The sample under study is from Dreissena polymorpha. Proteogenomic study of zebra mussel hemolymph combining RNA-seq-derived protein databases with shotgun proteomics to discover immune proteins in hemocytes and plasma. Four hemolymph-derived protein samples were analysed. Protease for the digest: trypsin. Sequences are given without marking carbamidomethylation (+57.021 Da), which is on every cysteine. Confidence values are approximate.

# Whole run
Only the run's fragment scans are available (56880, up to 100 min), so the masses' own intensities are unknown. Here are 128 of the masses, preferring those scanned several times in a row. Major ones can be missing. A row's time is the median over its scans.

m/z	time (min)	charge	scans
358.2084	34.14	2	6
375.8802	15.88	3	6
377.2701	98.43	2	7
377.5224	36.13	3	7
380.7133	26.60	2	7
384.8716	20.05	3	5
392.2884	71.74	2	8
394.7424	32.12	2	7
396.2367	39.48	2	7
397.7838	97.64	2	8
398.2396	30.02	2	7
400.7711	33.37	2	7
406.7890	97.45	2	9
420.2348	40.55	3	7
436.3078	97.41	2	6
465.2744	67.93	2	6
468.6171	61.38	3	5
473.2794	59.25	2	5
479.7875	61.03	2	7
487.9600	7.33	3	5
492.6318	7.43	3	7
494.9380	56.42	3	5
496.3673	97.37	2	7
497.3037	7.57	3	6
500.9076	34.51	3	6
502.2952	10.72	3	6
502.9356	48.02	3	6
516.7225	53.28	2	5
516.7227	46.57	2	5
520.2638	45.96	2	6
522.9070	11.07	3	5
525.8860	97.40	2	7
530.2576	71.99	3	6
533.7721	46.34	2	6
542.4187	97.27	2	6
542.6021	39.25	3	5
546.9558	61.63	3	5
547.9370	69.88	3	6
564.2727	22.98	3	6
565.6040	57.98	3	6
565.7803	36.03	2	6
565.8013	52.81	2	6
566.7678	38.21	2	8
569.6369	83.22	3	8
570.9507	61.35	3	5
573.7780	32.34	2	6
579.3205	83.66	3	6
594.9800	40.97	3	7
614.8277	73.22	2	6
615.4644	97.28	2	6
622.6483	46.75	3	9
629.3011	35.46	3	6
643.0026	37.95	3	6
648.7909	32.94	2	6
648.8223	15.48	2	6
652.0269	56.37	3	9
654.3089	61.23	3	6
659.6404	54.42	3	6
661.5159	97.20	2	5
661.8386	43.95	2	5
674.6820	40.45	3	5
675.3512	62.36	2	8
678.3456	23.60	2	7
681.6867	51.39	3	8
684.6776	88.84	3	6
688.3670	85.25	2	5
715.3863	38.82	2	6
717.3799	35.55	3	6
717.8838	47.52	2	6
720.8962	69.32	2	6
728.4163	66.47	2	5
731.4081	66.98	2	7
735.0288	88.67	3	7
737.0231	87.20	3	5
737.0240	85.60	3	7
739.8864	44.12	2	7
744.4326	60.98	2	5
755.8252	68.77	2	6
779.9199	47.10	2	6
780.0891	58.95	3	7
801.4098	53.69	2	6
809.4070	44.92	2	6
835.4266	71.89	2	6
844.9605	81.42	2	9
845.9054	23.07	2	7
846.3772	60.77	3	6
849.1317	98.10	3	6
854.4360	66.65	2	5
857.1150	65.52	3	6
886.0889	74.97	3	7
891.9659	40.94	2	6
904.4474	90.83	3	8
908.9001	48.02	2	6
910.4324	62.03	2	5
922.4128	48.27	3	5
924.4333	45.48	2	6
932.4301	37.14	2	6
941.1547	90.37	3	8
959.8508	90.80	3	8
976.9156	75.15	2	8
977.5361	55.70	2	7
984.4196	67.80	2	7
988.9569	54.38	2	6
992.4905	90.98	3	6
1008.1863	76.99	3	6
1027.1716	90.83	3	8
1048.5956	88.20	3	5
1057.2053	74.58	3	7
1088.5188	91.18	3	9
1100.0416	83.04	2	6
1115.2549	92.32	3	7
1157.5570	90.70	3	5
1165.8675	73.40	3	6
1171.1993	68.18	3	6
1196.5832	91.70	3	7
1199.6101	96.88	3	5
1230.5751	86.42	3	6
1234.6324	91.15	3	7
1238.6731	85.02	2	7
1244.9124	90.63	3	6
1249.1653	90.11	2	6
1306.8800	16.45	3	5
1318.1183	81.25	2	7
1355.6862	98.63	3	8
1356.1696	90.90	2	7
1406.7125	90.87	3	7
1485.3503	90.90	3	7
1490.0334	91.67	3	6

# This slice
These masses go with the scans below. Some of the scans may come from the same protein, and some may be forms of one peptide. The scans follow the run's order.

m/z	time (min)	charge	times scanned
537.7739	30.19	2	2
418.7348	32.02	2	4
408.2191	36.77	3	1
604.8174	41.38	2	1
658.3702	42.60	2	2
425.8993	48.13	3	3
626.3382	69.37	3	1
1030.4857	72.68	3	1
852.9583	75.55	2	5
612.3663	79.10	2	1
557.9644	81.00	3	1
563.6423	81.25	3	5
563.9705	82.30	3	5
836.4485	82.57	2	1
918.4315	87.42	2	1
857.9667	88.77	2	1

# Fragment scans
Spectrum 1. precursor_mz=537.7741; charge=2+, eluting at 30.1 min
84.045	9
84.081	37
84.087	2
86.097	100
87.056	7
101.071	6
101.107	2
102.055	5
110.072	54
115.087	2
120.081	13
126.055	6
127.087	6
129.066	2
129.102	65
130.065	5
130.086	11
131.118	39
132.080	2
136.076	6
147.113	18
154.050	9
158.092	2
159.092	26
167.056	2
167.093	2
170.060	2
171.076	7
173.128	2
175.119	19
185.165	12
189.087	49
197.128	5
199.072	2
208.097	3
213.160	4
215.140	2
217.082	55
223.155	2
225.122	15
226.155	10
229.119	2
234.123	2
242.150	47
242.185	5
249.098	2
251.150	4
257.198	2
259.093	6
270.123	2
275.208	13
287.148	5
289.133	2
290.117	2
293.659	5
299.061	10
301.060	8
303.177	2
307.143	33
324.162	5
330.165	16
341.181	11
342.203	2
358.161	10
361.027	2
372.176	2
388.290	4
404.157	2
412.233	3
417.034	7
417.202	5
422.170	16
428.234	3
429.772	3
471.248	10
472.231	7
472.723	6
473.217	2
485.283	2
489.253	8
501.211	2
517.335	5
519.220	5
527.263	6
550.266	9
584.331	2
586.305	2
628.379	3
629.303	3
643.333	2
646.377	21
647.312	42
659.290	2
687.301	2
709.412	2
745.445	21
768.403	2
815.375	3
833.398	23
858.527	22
Peptide call: LQWPKDCK (high)
Protein: Uncharacterized protein (DPMN_037633, A0A9D4MFQ2)
Annotated peaks: 84.045 immonium Q-NH3; 84.081 immonium K-NH3; 86.097 immonium L/I; 101.071 immonium Q; 101.107 immonium K; 129.102 y1-H2O; 130.086 y1-NH3; 147.113 y1; 159.092 immonium W; 225.122 b2-NH3; 242.150 b2; 289.133 y2-H2O; 290.117 y2-NH3; 307.143 y2; 324.162 y5^2; 341.181 internal PKD; 404.157 y3-H2O; 412.233 internal WPK; 417.202 y6^2; 422.170 y3; 428.234 b3; 472.231 y7-H2O^2; 472.723 y7-NH3^2; 501.211 internal PKDC; 527.263 internal WPKD; 550.266 y4; 629.303 y5-H2O; 647.312 y5; 768.403 b6; 833.398 y6

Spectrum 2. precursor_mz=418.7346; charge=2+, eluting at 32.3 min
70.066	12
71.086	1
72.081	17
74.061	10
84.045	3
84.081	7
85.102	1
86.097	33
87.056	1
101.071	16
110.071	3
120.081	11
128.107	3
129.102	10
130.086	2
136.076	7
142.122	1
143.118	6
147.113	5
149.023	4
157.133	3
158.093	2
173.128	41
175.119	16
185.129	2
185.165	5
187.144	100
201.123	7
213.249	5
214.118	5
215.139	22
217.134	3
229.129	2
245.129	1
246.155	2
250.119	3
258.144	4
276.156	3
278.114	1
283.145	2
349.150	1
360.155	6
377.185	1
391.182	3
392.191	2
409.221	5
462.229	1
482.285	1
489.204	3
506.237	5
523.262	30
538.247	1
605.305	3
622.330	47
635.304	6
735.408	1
Peptide call: TLVNYAR (high)
Protein: Uncharacterized protein (DPMN_037633, A0A9D4MFQ2)
Annotated peaks: 72.081 immonium V; 74.061 a1; 86.097 immonium L/I; 87.056 immonium N; 136.076 immonium Y; 158.093 y1-NH3; 175.119 y1; 187.144 a2; 214.118 internal VN; 215.139 b2; 229.129 y2-NH3; 246.155 y2; 250.119 internal NY-CO; 278.114 internal NY; 349.150 internal NYA; 392.191 y3-NH3; 409.221 y3; 506.237 y4-NH3; 523.262 y4; 605.305 y5-NH3; 622.330 y5; 735.408 y6

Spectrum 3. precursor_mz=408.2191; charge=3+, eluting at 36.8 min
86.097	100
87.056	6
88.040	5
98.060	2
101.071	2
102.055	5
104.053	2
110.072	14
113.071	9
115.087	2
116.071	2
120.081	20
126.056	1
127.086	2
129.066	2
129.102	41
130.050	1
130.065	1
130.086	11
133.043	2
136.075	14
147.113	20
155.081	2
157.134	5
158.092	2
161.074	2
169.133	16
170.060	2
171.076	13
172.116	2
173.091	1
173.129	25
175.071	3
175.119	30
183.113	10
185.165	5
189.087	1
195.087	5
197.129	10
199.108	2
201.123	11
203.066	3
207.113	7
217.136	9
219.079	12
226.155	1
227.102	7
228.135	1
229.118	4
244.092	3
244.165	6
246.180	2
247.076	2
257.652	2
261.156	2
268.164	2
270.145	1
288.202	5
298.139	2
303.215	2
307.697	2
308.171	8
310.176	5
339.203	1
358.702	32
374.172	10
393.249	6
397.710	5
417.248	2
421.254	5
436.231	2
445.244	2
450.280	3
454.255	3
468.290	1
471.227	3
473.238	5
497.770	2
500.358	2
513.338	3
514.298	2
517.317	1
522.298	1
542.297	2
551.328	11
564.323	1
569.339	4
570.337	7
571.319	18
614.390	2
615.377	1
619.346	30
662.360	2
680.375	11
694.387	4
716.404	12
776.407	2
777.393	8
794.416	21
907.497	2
Peptide call: LDSLNETFKR (high)
Protein: C-type lectin domain-containing protein (DPMN_100969, A0A9D4R7X0)
Annotated peaks: 86.097 immonium L/I; 87.056 immonium N; 88.040 immonium D; 102.055 immonium E; 120.081 immonium F; 158.092 y1-NH3; 175.119 y1; 201.123 a2; 229.118 b2; 298.139 b3-H2O; 303.215 y2; 397.710 y6^2; 445.244 y7-H2O^2; 450.280 y3; 454.255 y7^2; 497.770 y8^2; 551.328 y4; 662.360 y5-H2O; 680.375 y5; 776.407 y6-H2O; 777.393 y6-NH3; 794.416 y6; 907.497 y7

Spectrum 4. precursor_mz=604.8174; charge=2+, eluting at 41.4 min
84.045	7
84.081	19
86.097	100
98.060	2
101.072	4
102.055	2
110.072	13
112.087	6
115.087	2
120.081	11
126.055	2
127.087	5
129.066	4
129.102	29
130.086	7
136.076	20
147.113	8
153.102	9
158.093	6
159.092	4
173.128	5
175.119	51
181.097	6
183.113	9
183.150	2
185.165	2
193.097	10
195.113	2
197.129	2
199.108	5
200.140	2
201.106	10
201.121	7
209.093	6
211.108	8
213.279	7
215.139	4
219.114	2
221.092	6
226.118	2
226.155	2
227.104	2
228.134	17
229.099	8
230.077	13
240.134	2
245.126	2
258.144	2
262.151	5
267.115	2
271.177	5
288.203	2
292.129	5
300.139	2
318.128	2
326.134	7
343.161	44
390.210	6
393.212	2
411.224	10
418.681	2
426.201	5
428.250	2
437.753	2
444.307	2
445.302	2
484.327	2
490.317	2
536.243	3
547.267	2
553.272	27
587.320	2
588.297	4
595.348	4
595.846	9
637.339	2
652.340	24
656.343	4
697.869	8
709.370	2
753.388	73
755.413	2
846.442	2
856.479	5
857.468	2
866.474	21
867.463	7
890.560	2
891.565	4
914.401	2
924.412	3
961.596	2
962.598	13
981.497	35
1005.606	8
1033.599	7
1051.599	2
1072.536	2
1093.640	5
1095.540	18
Peptide call: INDITVYQSR (high)
Protein: C-type lectin domain-containing protein (DPMN_100969, A0A9D4R7X0)
Annotated peaks: 84.045 immonium Q-NH3; 86.097 immonium L/I; 101.072 immonium Q; 112.087 immonium R-NH3; 136.076 immonium Y; 158.093 y1-NH3; 173.128 internal TV-CO; 175.119 y1; 183.113 internal TV-H2O; 197.129 internal IT-H2O; 200.140 a2; 201.121 internal TV; 211.108 b2-NH3; 215.139 internal IT; 228.134 b2; 230.077 internal ND; 245.126 y2-NH3; 262.151 y2; 292.129 internal YQ; 326.134 b3-NH3; 343.161 b3; 390.210 y3; 536.243 y4-NH3; 553.272 y4; 652.340 y5; 753.388 y6; 866.474 y7; 981.497 y8; 1095.540 y9

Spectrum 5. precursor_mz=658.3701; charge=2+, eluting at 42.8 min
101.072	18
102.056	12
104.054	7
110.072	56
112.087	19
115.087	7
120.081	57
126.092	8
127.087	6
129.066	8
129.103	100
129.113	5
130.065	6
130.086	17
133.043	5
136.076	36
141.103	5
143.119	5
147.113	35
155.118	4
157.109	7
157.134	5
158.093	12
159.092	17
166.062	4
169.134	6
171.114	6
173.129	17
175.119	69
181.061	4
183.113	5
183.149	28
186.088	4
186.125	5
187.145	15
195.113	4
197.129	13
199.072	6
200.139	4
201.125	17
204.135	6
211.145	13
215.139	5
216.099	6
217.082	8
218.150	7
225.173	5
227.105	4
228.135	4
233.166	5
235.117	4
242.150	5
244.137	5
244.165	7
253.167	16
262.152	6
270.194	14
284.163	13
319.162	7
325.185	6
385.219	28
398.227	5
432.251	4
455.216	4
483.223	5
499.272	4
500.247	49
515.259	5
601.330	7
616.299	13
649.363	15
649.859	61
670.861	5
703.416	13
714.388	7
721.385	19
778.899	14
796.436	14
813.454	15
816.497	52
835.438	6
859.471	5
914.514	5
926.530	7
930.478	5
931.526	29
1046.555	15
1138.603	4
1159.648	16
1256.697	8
Peptide call: RIDDITVIQSR (high)
Protein: C-type lectin domain-containing protein (DPMN_100969, A0A9D4R7X0)
Annotated peaks: 101.072 immonium Q; 112.087 immonium R-NH3; 129.113 a1; 157.109 y1-H2O; 158.093 y1-NH3; 175.119 y1; 244.137 y2-H2O; 253.167 b2-NH3; 262.152 y2; 270.194 b2; 385.219 b3; 398.227 b7-H2O^2; 483.223 b4-NH3; 500.247 b4; 515.259 y9-NH3^2; 649.363 precursor-H2O^2; 649.859 precursor-NH3^2; 703.416 y6; 714.388 b6; 813.454 b7; 816.497 y7; 926.530 b8; 931.526 y8; 1046.555 y9; 1159.648 y10

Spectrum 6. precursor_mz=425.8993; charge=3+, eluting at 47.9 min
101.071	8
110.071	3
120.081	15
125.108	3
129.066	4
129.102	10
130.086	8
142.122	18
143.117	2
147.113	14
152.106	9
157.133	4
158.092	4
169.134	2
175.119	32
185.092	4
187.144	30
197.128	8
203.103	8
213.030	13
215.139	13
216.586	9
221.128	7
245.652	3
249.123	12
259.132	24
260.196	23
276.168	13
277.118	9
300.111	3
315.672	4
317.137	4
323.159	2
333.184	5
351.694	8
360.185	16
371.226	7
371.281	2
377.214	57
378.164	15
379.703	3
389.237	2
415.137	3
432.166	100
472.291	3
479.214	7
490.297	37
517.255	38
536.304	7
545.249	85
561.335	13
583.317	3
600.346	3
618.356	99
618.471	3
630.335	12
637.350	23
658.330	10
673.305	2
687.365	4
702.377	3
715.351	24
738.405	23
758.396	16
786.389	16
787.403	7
Peptide call: CRDIIGALTTR (high)
Protein: Uncharacterized protein (DPMN_037633, A0A9D4MFQ2)
Annotated peaks: 101.071 internal GA-CO; 129.066 internal GA; 158.092 y1-NH3; 175.119 y1; 185.092 internal TT-H2O; 187.144 internal LT-CO; 197.128 internal LT-H2O; 203.103 internal TT; 215.139 internal LT; 216.586 b3^2; 245.652 y4^2; 276.168 y2; 300.111 b2-NH3; 317.137 b2; 360.185 y3-NH3; 377.214 y3; 415.137 b3-NH3; 432.166 b3; 472.291 y4-H2O; 490.297 y4; 517.255 a4; 545.249 b4; 561.335 y5; 600.346 y6-H2O; 618.356 y6; 630.335 a5; 658.330 b5; 715.351 b6; 758.396 a7; 786.389 b7

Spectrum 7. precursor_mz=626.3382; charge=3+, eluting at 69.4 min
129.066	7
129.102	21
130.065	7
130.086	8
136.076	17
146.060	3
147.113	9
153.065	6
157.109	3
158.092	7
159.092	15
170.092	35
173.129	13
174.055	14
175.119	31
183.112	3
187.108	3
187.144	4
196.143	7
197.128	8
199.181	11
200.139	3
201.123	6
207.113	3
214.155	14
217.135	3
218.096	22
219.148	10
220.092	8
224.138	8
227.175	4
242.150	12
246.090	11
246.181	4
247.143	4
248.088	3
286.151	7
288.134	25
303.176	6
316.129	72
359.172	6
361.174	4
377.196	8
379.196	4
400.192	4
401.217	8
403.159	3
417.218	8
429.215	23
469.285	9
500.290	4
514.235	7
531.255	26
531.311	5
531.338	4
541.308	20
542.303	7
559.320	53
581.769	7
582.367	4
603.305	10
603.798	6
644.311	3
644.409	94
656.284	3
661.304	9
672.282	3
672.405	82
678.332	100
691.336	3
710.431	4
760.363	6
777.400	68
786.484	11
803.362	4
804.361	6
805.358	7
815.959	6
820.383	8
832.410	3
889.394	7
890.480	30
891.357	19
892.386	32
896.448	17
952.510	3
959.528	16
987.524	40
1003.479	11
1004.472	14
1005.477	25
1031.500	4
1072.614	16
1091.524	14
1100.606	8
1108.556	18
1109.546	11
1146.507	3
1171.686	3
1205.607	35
Peptide call: RTITSIPW(diox)IVFNNQR (fairly high)
Protein: Uncharacterized protein (DPMN_037633, A0A9D4MFQ2)
Annotated peaks: 157.109 y1-H2O; 158.092 y1-NH3; 159.092 immonium W; 173.129 internal SI-CO; 175.119 y1; 183.112 internal SI-H2O; 201.123 internal SI; 219.148 internal VF-CO; 247.143 internal VF; 286.151 y2-NH3; 288.134 internal PW(diox)-CO; 303.176 y2; 316.129 internal PW(diox); 400.192 y3-NH3; 417.218 y3; 429.215 internal IPW(diox); 514.235 y4-NH3; 531.255 y4; 541.308 b5-H2O; 559.320 b5; 603.305 y9^2; 644.409 a6; 661.304 y5-NH3; 672.405 b6; 678.332 y5; 760.363 y6-NH3; 777.400 y6; 890.480 y7; 959.528 a8; 987.524 b8; 1072.614 a9; 1091.524 y8-NH3; 1100.606 b9; 1108.556 y8; 1205.607 y9

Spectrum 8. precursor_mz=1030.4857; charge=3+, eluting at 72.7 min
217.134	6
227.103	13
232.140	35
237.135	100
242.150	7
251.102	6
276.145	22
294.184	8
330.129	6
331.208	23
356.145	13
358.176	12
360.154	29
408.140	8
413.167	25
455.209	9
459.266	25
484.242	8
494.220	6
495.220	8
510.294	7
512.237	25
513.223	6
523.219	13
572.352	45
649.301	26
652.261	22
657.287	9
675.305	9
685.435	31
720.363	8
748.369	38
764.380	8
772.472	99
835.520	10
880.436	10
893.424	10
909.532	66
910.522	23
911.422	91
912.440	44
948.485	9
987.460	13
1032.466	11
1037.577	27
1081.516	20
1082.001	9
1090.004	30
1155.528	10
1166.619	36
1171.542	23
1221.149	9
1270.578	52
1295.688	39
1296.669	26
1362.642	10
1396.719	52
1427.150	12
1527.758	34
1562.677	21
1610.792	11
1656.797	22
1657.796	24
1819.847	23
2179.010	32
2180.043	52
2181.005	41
Peptide call: HVGPEEVYPFDYEMTEEQHSILQVGR (high)
Protein: Sulfatase N-terminal domain-containing protein (DPMN_027439, A0A9D4RDG2)
Annotated peaks: 227.103 internal PE; 232.140 y2; 237.135 b2; 242.150 internal LQ; 276.145 b3-H2O; 331.208 y3; 356.145 internal PEE; 360.154 internal PFD; 408.140 internal DYE; 413.167 internal GPEE; 459.266 y4; 510.294 y9-H2O^2; 523.219 internal YPFD; 572.352 y5; 649.301 b6; 652.261 internal PFDYE; 685.435 y6; 720.363 a7; 748.369 b7; 764.380 y13^2; 772.472 y7; 893.424 b8-H2O; 909.532 y8; 911.422 b8; 1032.466 y17-H2O^2; 1037.577 y9; 1090.004 y18^2; 1155.528 b10; 1166.619 y10; 1171.542 y19^2; 1270.578 b11; 1295.688 y11; 1396.719 y12; 1427.150 y24^2; 1527.758 y13; 1562.677 b13; 1656.797 y14; 1657.796 y14 13C; 1819.847 y15; 2179.010 y18

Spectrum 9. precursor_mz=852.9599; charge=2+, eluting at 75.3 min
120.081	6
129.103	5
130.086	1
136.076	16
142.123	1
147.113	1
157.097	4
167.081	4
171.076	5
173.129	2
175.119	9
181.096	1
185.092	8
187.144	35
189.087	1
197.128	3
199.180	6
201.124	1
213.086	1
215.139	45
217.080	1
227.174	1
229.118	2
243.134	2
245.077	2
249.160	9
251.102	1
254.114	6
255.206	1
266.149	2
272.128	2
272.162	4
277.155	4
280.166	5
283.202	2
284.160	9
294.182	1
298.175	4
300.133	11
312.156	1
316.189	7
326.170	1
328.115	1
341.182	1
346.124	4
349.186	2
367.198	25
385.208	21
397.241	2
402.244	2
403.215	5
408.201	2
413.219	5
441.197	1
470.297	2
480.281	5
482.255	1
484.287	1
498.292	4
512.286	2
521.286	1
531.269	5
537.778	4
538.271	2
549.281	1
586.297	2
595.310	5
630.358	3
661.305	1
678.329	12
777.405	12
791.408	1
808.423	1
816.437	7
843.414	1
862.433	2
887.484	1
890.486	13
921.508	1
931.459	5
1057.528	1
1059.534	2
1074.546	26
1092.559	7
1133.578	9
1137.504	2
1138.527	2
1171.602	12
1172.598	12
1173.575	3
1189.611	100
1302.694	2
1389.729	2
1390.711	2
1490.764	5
Relative to scan 7, the neutral mass is about 172.09 Da lighter. The peaks in common include that scan's y1, y5, y6 and y7.
Peptide call: TITSIPW(ox)IVFNNQR (medium)
Protein: Uncharacterized protein (DPMN_037633, A0A9D4MFQ2), if the peptide is right
Annotated peaks: 120.081 immonium F; 171.076 internal TS-H2O; 173.129 internal SI-CO; 175.119 y1; 187.144 a2; 189.087 internal TS; 197.128 b2-H2O; 201.124 internal SI; 215.139 b2; 298.175 b3-H2O; 300.133 internal PW(ox); 316.189 b3; 385.208 b4-H2O; 403.215 b4; 413.219 internal IPW(ox); 498.292 b5-H2O; 512.286 internal PW(ox)IV; 531.269 y4; 538.271 y8-NH3^2; 595.310 y9^2; 661.305 y5-NH3; 678.329 y5; 777.405 y6; 890.486 y7; 1092.559 y8; 1172.598 y9-NH3; 1189.611 y9; 1302.694 y10; 1389.729 y11; 1490.764 y12

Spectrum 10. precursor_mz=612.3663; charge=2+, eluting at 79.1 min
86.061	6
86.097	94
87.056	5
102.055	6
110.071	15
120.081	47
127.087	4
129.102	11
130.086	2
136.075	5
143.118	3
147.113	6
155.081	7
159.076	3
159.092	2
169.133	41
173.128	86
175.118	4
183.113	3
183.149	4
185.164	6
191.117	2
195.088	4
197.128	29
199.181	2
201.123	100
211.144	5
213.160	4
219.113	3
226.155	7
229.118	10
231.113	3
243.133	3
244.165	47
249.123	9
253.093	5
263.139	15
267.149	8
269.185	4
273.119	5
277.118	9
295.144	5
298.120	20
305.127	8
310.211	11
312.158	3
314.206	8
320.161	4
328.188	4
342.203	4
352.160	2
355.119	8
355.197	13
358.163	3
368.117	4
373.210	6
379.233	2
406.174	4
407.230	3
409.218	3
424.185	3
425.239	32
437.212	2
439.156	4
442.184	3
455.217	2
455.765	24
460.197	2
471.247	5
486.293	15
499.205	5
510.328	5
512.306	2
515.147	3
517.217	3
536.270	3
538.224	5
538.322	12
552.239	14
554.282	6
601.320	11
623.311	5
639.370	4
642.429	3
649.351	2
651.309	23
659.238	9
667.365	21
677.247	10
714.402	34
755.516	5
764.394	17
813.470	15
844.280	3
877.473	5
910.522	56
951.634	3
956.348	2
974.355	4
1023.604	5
Peptide call: SLLPVLDIEPK (high)
Protein: Sulfatase N-terminal domain-containing protein (DPMN_027439, A0A9D4RDG2)
Annotated peaks: 86.097 immonium L/I; 102.055 immonium E; 129.102 y1-H2O; 130.086 y1-NH3; 147.113 y1; 169.133 internal PV-CO; 173.128 a2; 183.113 b2-H2O; 183.149 internal LP-CO; 185.164 internal VL-CO; 197.128 internal PV; 201.123 b2; 211.144 internal LP; 213.160 internal VL; 226.155 y2-H2O; 229.118 internal LD; 243.133 internal IE; 244.165 y2; 310.211 internal LPV; 314.206 b3; 328.188 internal VLD; 342.203 internal LDI; 355.197 y3-H2O; 358.163 internal DIE; 373.210 y3; 425.239 internal PVLD; 455.765 y8^2; 471.247 internal LDIE; 486.293 y4; 510.328 b5; 512.306 y9^2; 538.322 internal PVLDI; 601.320 y5; 667.365 internal PVLDIE; 714.402 y6; 813.470 y7; 910.522 y8; 1023.604 y9

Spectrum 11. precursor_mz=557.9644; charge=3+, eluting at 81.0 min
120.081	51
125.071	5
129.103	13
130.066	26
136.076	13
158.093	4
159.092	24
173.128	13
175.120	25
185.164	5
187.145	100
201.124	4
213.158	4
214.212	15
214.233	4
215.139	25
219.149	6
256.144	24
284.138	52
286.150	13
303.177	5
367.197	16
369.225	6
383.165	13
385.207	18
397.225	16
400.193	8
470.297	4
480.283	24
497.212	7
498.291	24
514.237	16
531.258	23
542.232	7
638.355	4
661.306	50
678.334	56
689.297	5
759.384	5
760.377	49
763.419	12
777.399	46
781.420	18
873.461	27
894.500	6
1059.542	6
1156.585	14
Peptide call: unidentified

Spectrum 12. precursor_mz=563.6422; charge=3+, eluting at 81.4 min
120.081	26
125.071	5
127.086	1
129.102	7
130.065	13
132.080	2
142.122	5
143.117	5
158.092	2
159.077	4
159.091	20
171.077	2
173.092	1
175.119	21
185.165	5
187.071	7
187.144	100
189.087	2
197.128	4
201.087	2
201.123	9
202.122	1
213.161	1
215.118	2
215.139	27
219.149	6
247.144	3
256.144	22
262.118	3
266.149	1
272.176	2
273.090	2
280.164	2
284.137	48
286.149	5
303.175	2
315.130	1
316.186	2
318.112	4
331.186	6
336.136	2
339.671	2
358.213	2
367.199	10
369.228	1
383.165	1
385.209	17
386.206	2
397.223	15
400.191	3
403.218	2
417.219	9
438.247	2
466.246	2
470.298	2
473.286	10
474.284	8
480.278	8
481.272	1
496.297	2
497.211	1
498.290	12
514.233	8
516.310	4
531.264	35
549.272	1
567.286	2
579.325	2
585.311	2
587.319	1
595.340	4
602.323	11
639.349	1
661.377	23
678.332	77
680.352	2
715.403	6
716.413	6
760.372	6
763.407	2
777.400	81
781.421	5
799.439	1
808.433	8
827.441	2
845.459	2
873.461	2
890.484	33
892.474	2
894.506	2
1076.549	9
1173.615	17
Against scan 7, the neutral mass is about 188.09 Da lighter. Recurring here: that scan's y1, y2, y3, y4, y5, y6 and y7. Moved by the same mass: scan 7's b8 to 799.439 (b7 here).
Peptide call: TITSIPWIVFNNQR (high)
Protein: Uncharacterized protein (DPMN_037633, A0A9D4MFQ2)
Annotated peaks: 120.081 immonium F; 158.092 y1-NH3; 159.091 immonium W; 171.077 internal TS-H2O; 175.119 y1; 185.165 internal IV-CO; 187.144 a2; 189.087 internal TS; 197.128 b2-H2O; 201.123 internal SI; 213.161 internal IV; 215.139 b2; 219.149 internal VF-CO; 247.144 internal VF; 256.144 internal PW-CO; 262.118 internal FN; 284.137 internal PW; 286.149 y2-NH3; 303.175 y2; 316.186 b3; 339.671 y5^2; 385.209 b4-H2O; 397.223 internal IPW; 400.191 y3-NH3; 403.218 b4; 417.219 y3; 498.290 b5-H2O; 514.233 y4-NH3; 516.310 b5; 531.264 y4; 587.319 y9^2; 595.340 b6-H2O; 678.332 y5; 760.372 y6-NH3; 777.400 y6; 781.421 b7-H2O; 799.439 b7; 873.461 y7-NH3; 890.484 y7; 894.506 b8-H2O; 1076.549 y8; 1173.615 y9

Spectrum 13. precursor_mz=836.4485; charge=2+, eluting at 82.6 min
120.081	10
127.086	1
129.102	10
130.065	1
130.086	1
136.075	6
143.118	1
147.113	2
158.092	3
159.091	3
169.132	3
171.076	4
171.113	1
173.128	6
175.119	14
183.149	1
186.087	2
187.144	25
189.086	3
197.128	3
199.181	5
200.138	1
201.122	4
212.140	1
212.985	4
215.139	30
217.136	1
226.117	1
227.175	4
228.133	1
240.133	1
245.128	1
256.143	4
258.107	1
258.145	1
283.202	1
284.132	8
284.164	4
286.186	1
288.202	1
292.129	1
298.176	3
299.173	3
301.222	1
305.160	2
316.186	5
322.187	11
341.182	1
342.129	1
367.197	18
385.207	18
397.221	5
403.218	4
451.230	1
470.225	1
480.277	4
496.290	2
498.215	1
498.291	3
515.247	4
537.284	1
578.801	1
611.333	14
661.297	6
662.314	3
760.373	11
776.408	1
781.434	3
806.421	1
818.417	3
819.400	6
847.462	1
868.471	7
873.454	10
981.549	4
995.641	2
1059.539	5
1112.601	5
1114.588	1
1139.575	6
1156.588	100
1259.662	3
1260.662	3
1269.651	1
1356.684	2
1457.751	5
Peptide call: TITSIPWIVFNN(-nh3)QR (very low); or TITSIPWIVFN(-nh3)NQR (very low); or TITSIPWIVFNNQ(-nh3)R (very low)
Same sequence; the site is what is uncertain.
Protein: Uncharacterized protein (DPMN_037633, A0A9D4MFQ2), if the peptide is right
Annotated peaks (top candidate): 120.081 immonium F; 158.092 y1-NH3; 159.091 immonium W; 171.076 internal TS-H2O; 173.128 internal SI-CO; 175.119 y1; 187.144 a2; 189.086 internal TS; 197.128 b2-H2O; 201.122 internal SI; 215.139 b2; 298.176 b3-H2O; 316.186 b3; 385.207 b4-H2O; 397.221 internal IPW; 403.218 b4; 496.290 internal PWIV; 498.291 b5-H2O; 578.801 y9^2; 661.297 y5; 760.373 y6; 873.454 y7; 1059.539 y8; 1156.588 y9; 1457.751 y12

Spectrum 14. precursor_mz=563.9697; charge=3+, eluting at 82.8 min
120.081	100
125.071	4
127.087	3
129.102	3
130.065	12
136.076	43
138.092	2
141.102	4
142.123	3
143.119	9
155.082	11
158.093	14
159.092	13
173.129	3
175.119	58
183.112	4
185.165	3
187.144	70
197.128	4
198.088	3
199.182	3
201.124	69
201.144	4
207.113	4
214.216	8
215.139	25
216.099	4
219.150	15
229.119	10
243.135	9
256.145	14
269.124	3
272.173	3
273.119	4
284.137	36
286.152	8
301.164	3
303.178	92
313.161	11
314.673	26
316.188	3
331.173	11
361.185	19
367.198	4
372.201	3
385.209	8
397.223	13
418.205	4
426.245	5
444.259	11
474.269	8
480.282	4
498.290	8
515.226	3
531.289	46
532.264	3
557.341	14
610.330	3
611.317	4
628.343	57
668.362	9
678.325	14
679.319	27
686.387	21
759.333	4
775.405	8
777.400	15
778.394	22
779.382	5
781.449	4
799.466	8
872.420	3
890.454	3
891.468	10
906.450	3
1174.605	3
Relative to scan 12, the neutral mass is about 0.98 Da heavier. Shared peaks include that scan's b2, b3, y1 and y2. Moved by the same mass: scan 12's y3 to 418.205, y5 to 679.319, y6 to 778.394, y7 to 891.468, y9 to 1174.605.
Peptide call: TITSIPWIVFNN(deam)QR (high)
Protein: Uncharacterized protein (DPMN_037633, A0A9D4MFQ2)
Annotated peaks: 120.081 immonium F; 158.093 y1-NH3; 159.092 immonium W; 173.129 internal SI-CO; 175.119 y1; 183.112 internal SI-H2O; 187.144 a2; 197.128 b2-H2O; 201.124 internal SI; 215.139 b2; 256.145 internal PW-CO; 284.137 internal PW; 286.152 y2-NH3; 303.178 y2; 316.188 b3; 361.185 internal VFN; 385.209 b4-H2O; 397.223 internal IPW; 418.205 y3; 474.269 internal IVFN; 498.290 b5-H2O; 515.226 y4-NH3; 679.319 y5; 778.394 y6; 891.468 y7; 1174.605 y9

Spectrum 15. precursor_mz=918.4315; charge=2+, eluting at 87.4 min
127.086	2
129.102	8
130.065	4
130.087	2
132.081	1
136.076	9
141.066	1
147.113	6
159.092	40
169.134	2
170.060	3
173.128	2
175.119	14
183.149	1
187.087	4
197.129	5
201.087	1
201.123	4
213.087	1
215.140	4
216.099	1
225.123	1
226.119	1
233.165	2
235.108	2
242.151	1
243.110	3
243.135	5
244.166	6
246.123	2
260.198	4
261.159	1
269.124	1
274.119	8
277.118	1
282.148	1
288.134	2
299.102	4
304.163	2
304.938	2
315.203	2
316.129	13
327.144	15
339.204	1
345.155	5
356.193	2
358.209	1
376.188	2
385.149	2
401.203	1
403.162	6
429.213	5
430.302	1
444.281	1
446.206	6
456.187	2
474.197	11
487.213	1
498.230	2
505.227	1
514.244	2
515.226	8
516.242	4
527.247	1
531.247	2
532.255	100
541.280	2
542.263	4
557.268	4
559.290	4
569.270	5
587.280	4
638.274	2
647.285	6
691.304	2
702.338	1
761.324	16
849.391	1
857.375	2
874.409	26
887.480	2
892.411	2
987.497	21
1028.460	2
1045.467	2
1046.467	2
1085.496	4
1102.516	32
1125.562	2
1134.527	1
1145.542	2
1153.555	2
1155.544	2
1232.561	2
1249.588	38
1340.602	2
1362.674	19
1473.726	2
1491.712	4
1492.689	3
Peptide call: ASWELFDILNDPMER (high)
Protein: Sulfatase N-terminal domain-containing protein (DPMN_027439, A0A9D4RDG2)
Annotated peaks: 141.066 b2-H2O; 159.092 immonium W; 175.119 y1; 213.087 internal DP; 215.140 internal EL-CO; 225.123 internal EL-H2O; 233.165 internal LF-CO; 243.135 internal EL; 246.123 internal SW-CO; 261.159 internal LF; 274.119 internal SW; 288.134 internal WE-CO; 304.163 y2; 316.129 internal WE; 327.144 b3-H2O; 345.155 b3; 376.188 internal LFD; 385.149 internal SWE-H2O; 403.162 internal SWE; 429.213 internal WEL; 446.206 a4; 456.187 b4-H2O; 474.197 b4; 505.227 internal ELFD; 514.244 y4-H2O; 515.226 y4-NH3; 516.242 internal SWEL; 532.255 y4; 559.290 a5; 569.270 b5-H2O; 587.280 b5; 647.285 y5; 761.324 y6; 857.375 y7-NH3; 874.409 y7; 987.497 y8; 1085.496 y9-NH3; 1102.516 y9; 1232.561 y10-NH3; 1249.588 y10; 1362.674 y11; 1491.712 y12

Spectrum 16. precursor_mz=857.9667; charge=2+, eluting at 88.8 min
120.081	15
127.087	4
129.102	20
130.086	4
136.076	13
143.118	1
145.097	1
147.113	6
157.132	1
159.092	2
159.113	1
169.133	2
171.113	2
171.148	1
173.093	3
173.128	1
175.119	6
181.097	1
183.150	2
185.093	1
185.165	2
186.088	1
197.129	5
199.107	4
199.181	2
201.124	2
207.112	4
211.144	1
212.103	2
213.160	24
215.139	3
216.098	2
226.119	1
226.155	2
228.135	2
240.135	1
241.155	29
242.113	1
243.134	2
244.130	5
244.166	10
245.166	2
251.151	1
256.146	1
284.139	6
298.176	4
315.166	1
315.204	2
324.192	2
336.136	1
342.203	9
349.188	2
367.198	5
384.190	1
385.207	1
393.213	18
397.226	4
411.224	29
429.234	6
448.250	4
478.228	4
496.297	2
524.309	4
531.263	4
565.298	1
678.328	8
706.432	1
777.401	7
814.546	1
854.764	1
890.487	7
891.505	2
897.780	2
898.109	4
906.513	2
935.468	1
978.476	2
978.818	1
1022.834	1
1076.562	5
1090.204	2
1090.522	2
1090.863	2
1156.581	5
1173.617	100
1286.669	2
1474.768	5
Compared with scan 12, the neutral mass is about 26.01 Da heavier. Recurring here: scan 12's y1, y4, y5, y6, y7, y8 and y9. Shifted by that mass: that scan's b2 to 241.155, b3 to 342.203, b4 to 429.234.
Peptide call: (+26)-TITSIPWIVFNNQR (fairly high)
Protein: Uncharacterized protein (DPMN_037633, A0A9D4MFQ2)
Annotated peaks: 120.081 immonium F; 159.092 immonium W; 173.128 internal SI-CO; 175.119 y1; 183.150 internal IP-CO; 197.129 internal IT-H2O; 201.124 internal SI; 211.144 internal IP; 213.160 a2; 215.139 internal IT; 241.155 b2; 256.146 internal PW-CO; 284.139 internal PW; 298.176 internal SIP; 324.192 b3-H2O; 342.203 b3; 397.226 internal IPW; 411.224 b4-H2O; 429.234 b4; 524.309 b5-H2O; 531.263 y4; 678.328 y5; 777.401 y6; 890.487 y7; 1076.562 y8; 1156.581 y9-NH3; 1173.617 y9; 1474.768 y12

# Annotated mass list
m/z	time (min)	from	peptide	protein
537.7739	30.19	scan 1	LQWPKDCK	Uncharacterized protein (A0A9D4MFQ2)
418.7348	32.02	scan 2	TLVNYAR	Uncharacterized protein (A0A9D4MFQ2)
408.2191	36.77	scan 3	LDSLNETFKR	C-type lectin domain-containing protein (A0A9D4R7X0)
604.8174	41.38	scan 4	INDITVYQSR	C-type lectin domain-containing protein (A0A9D4R7X0)
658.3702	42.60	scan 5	RIDDITVIQSR	C-type lectin domain-containing protein (A0A9D4R7X0)
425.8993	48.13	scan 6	CRDIIGALTTR	Uncharacterized protein (A0A9D4MFQ2)
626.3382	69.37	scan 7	RTITSIPW(diox)IVFNNQR	Uncharacterized protein (A0A9D4MFQ2)
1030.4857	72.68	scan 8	HVGPEEVYPFDYEMTEEQHSILQVGR	Sulfatase N-terminal domain-containing protein (A0A9D4RDG2)
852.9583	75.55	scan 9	TITSIPW(ox)IVFNNQR (uncertain)	Uncharacterized protein (A0A9D4MFQ2), if the peptide is right
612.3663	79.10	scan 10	SLLPVLDIEPK	Sulfatase N-terminal domain-containing protein (A0A9D4RDG2)
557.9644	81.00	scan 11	not assigned	-
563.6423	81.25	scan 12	TITSIPWIVFNNQR	Uncharacterized protein (A0A9D4MFQ2)
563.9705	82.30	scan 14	TITSIPWIVFNN(deam)QR	Uncharacterized protein (A0A9D4MFQ2)
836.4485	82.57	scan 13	TITSIPWIVFNN(-nh3)QR (only a guess)	Uncharacterized protein (A0A9D4MFQ2), if the peptide is right
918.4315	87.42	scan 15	ASWELFDILNDPMER	Sulfatase N-terminal domain-containing protein (A0A9D4RDG2)
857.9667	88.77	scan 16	(+26)-TITSIPWIVFNNQR	Uncharacterized protein (A0A9D4MFQ2)

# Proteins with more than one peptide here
- Scans 1, 2, 6, 7, 12, 14 and 16: 5 peptides of Uncharacterized protein (DPMN_037633, A0A9D4MFQ2). These scans cover residues 39-46, 49-55 and 77-102 of its 134 residues. Scans 9 and 13 may belong here too.
- Scans 3, 4 and 5: 3 peptides of C-type lectin domain-containing protein (DPMN_100969, A0A9D4R7X0). These scans cover residues 207-216, 282-292 and 308-317 of its 525 residues.
- Scans 8, 10 and 15: 3 peptides of Sulfatase N-terminal domain-containing protein (DPMN_027439, A0A9D4RDG2). These scans cover residues 125-150, 346-356 and 435-449 of its 518 residues.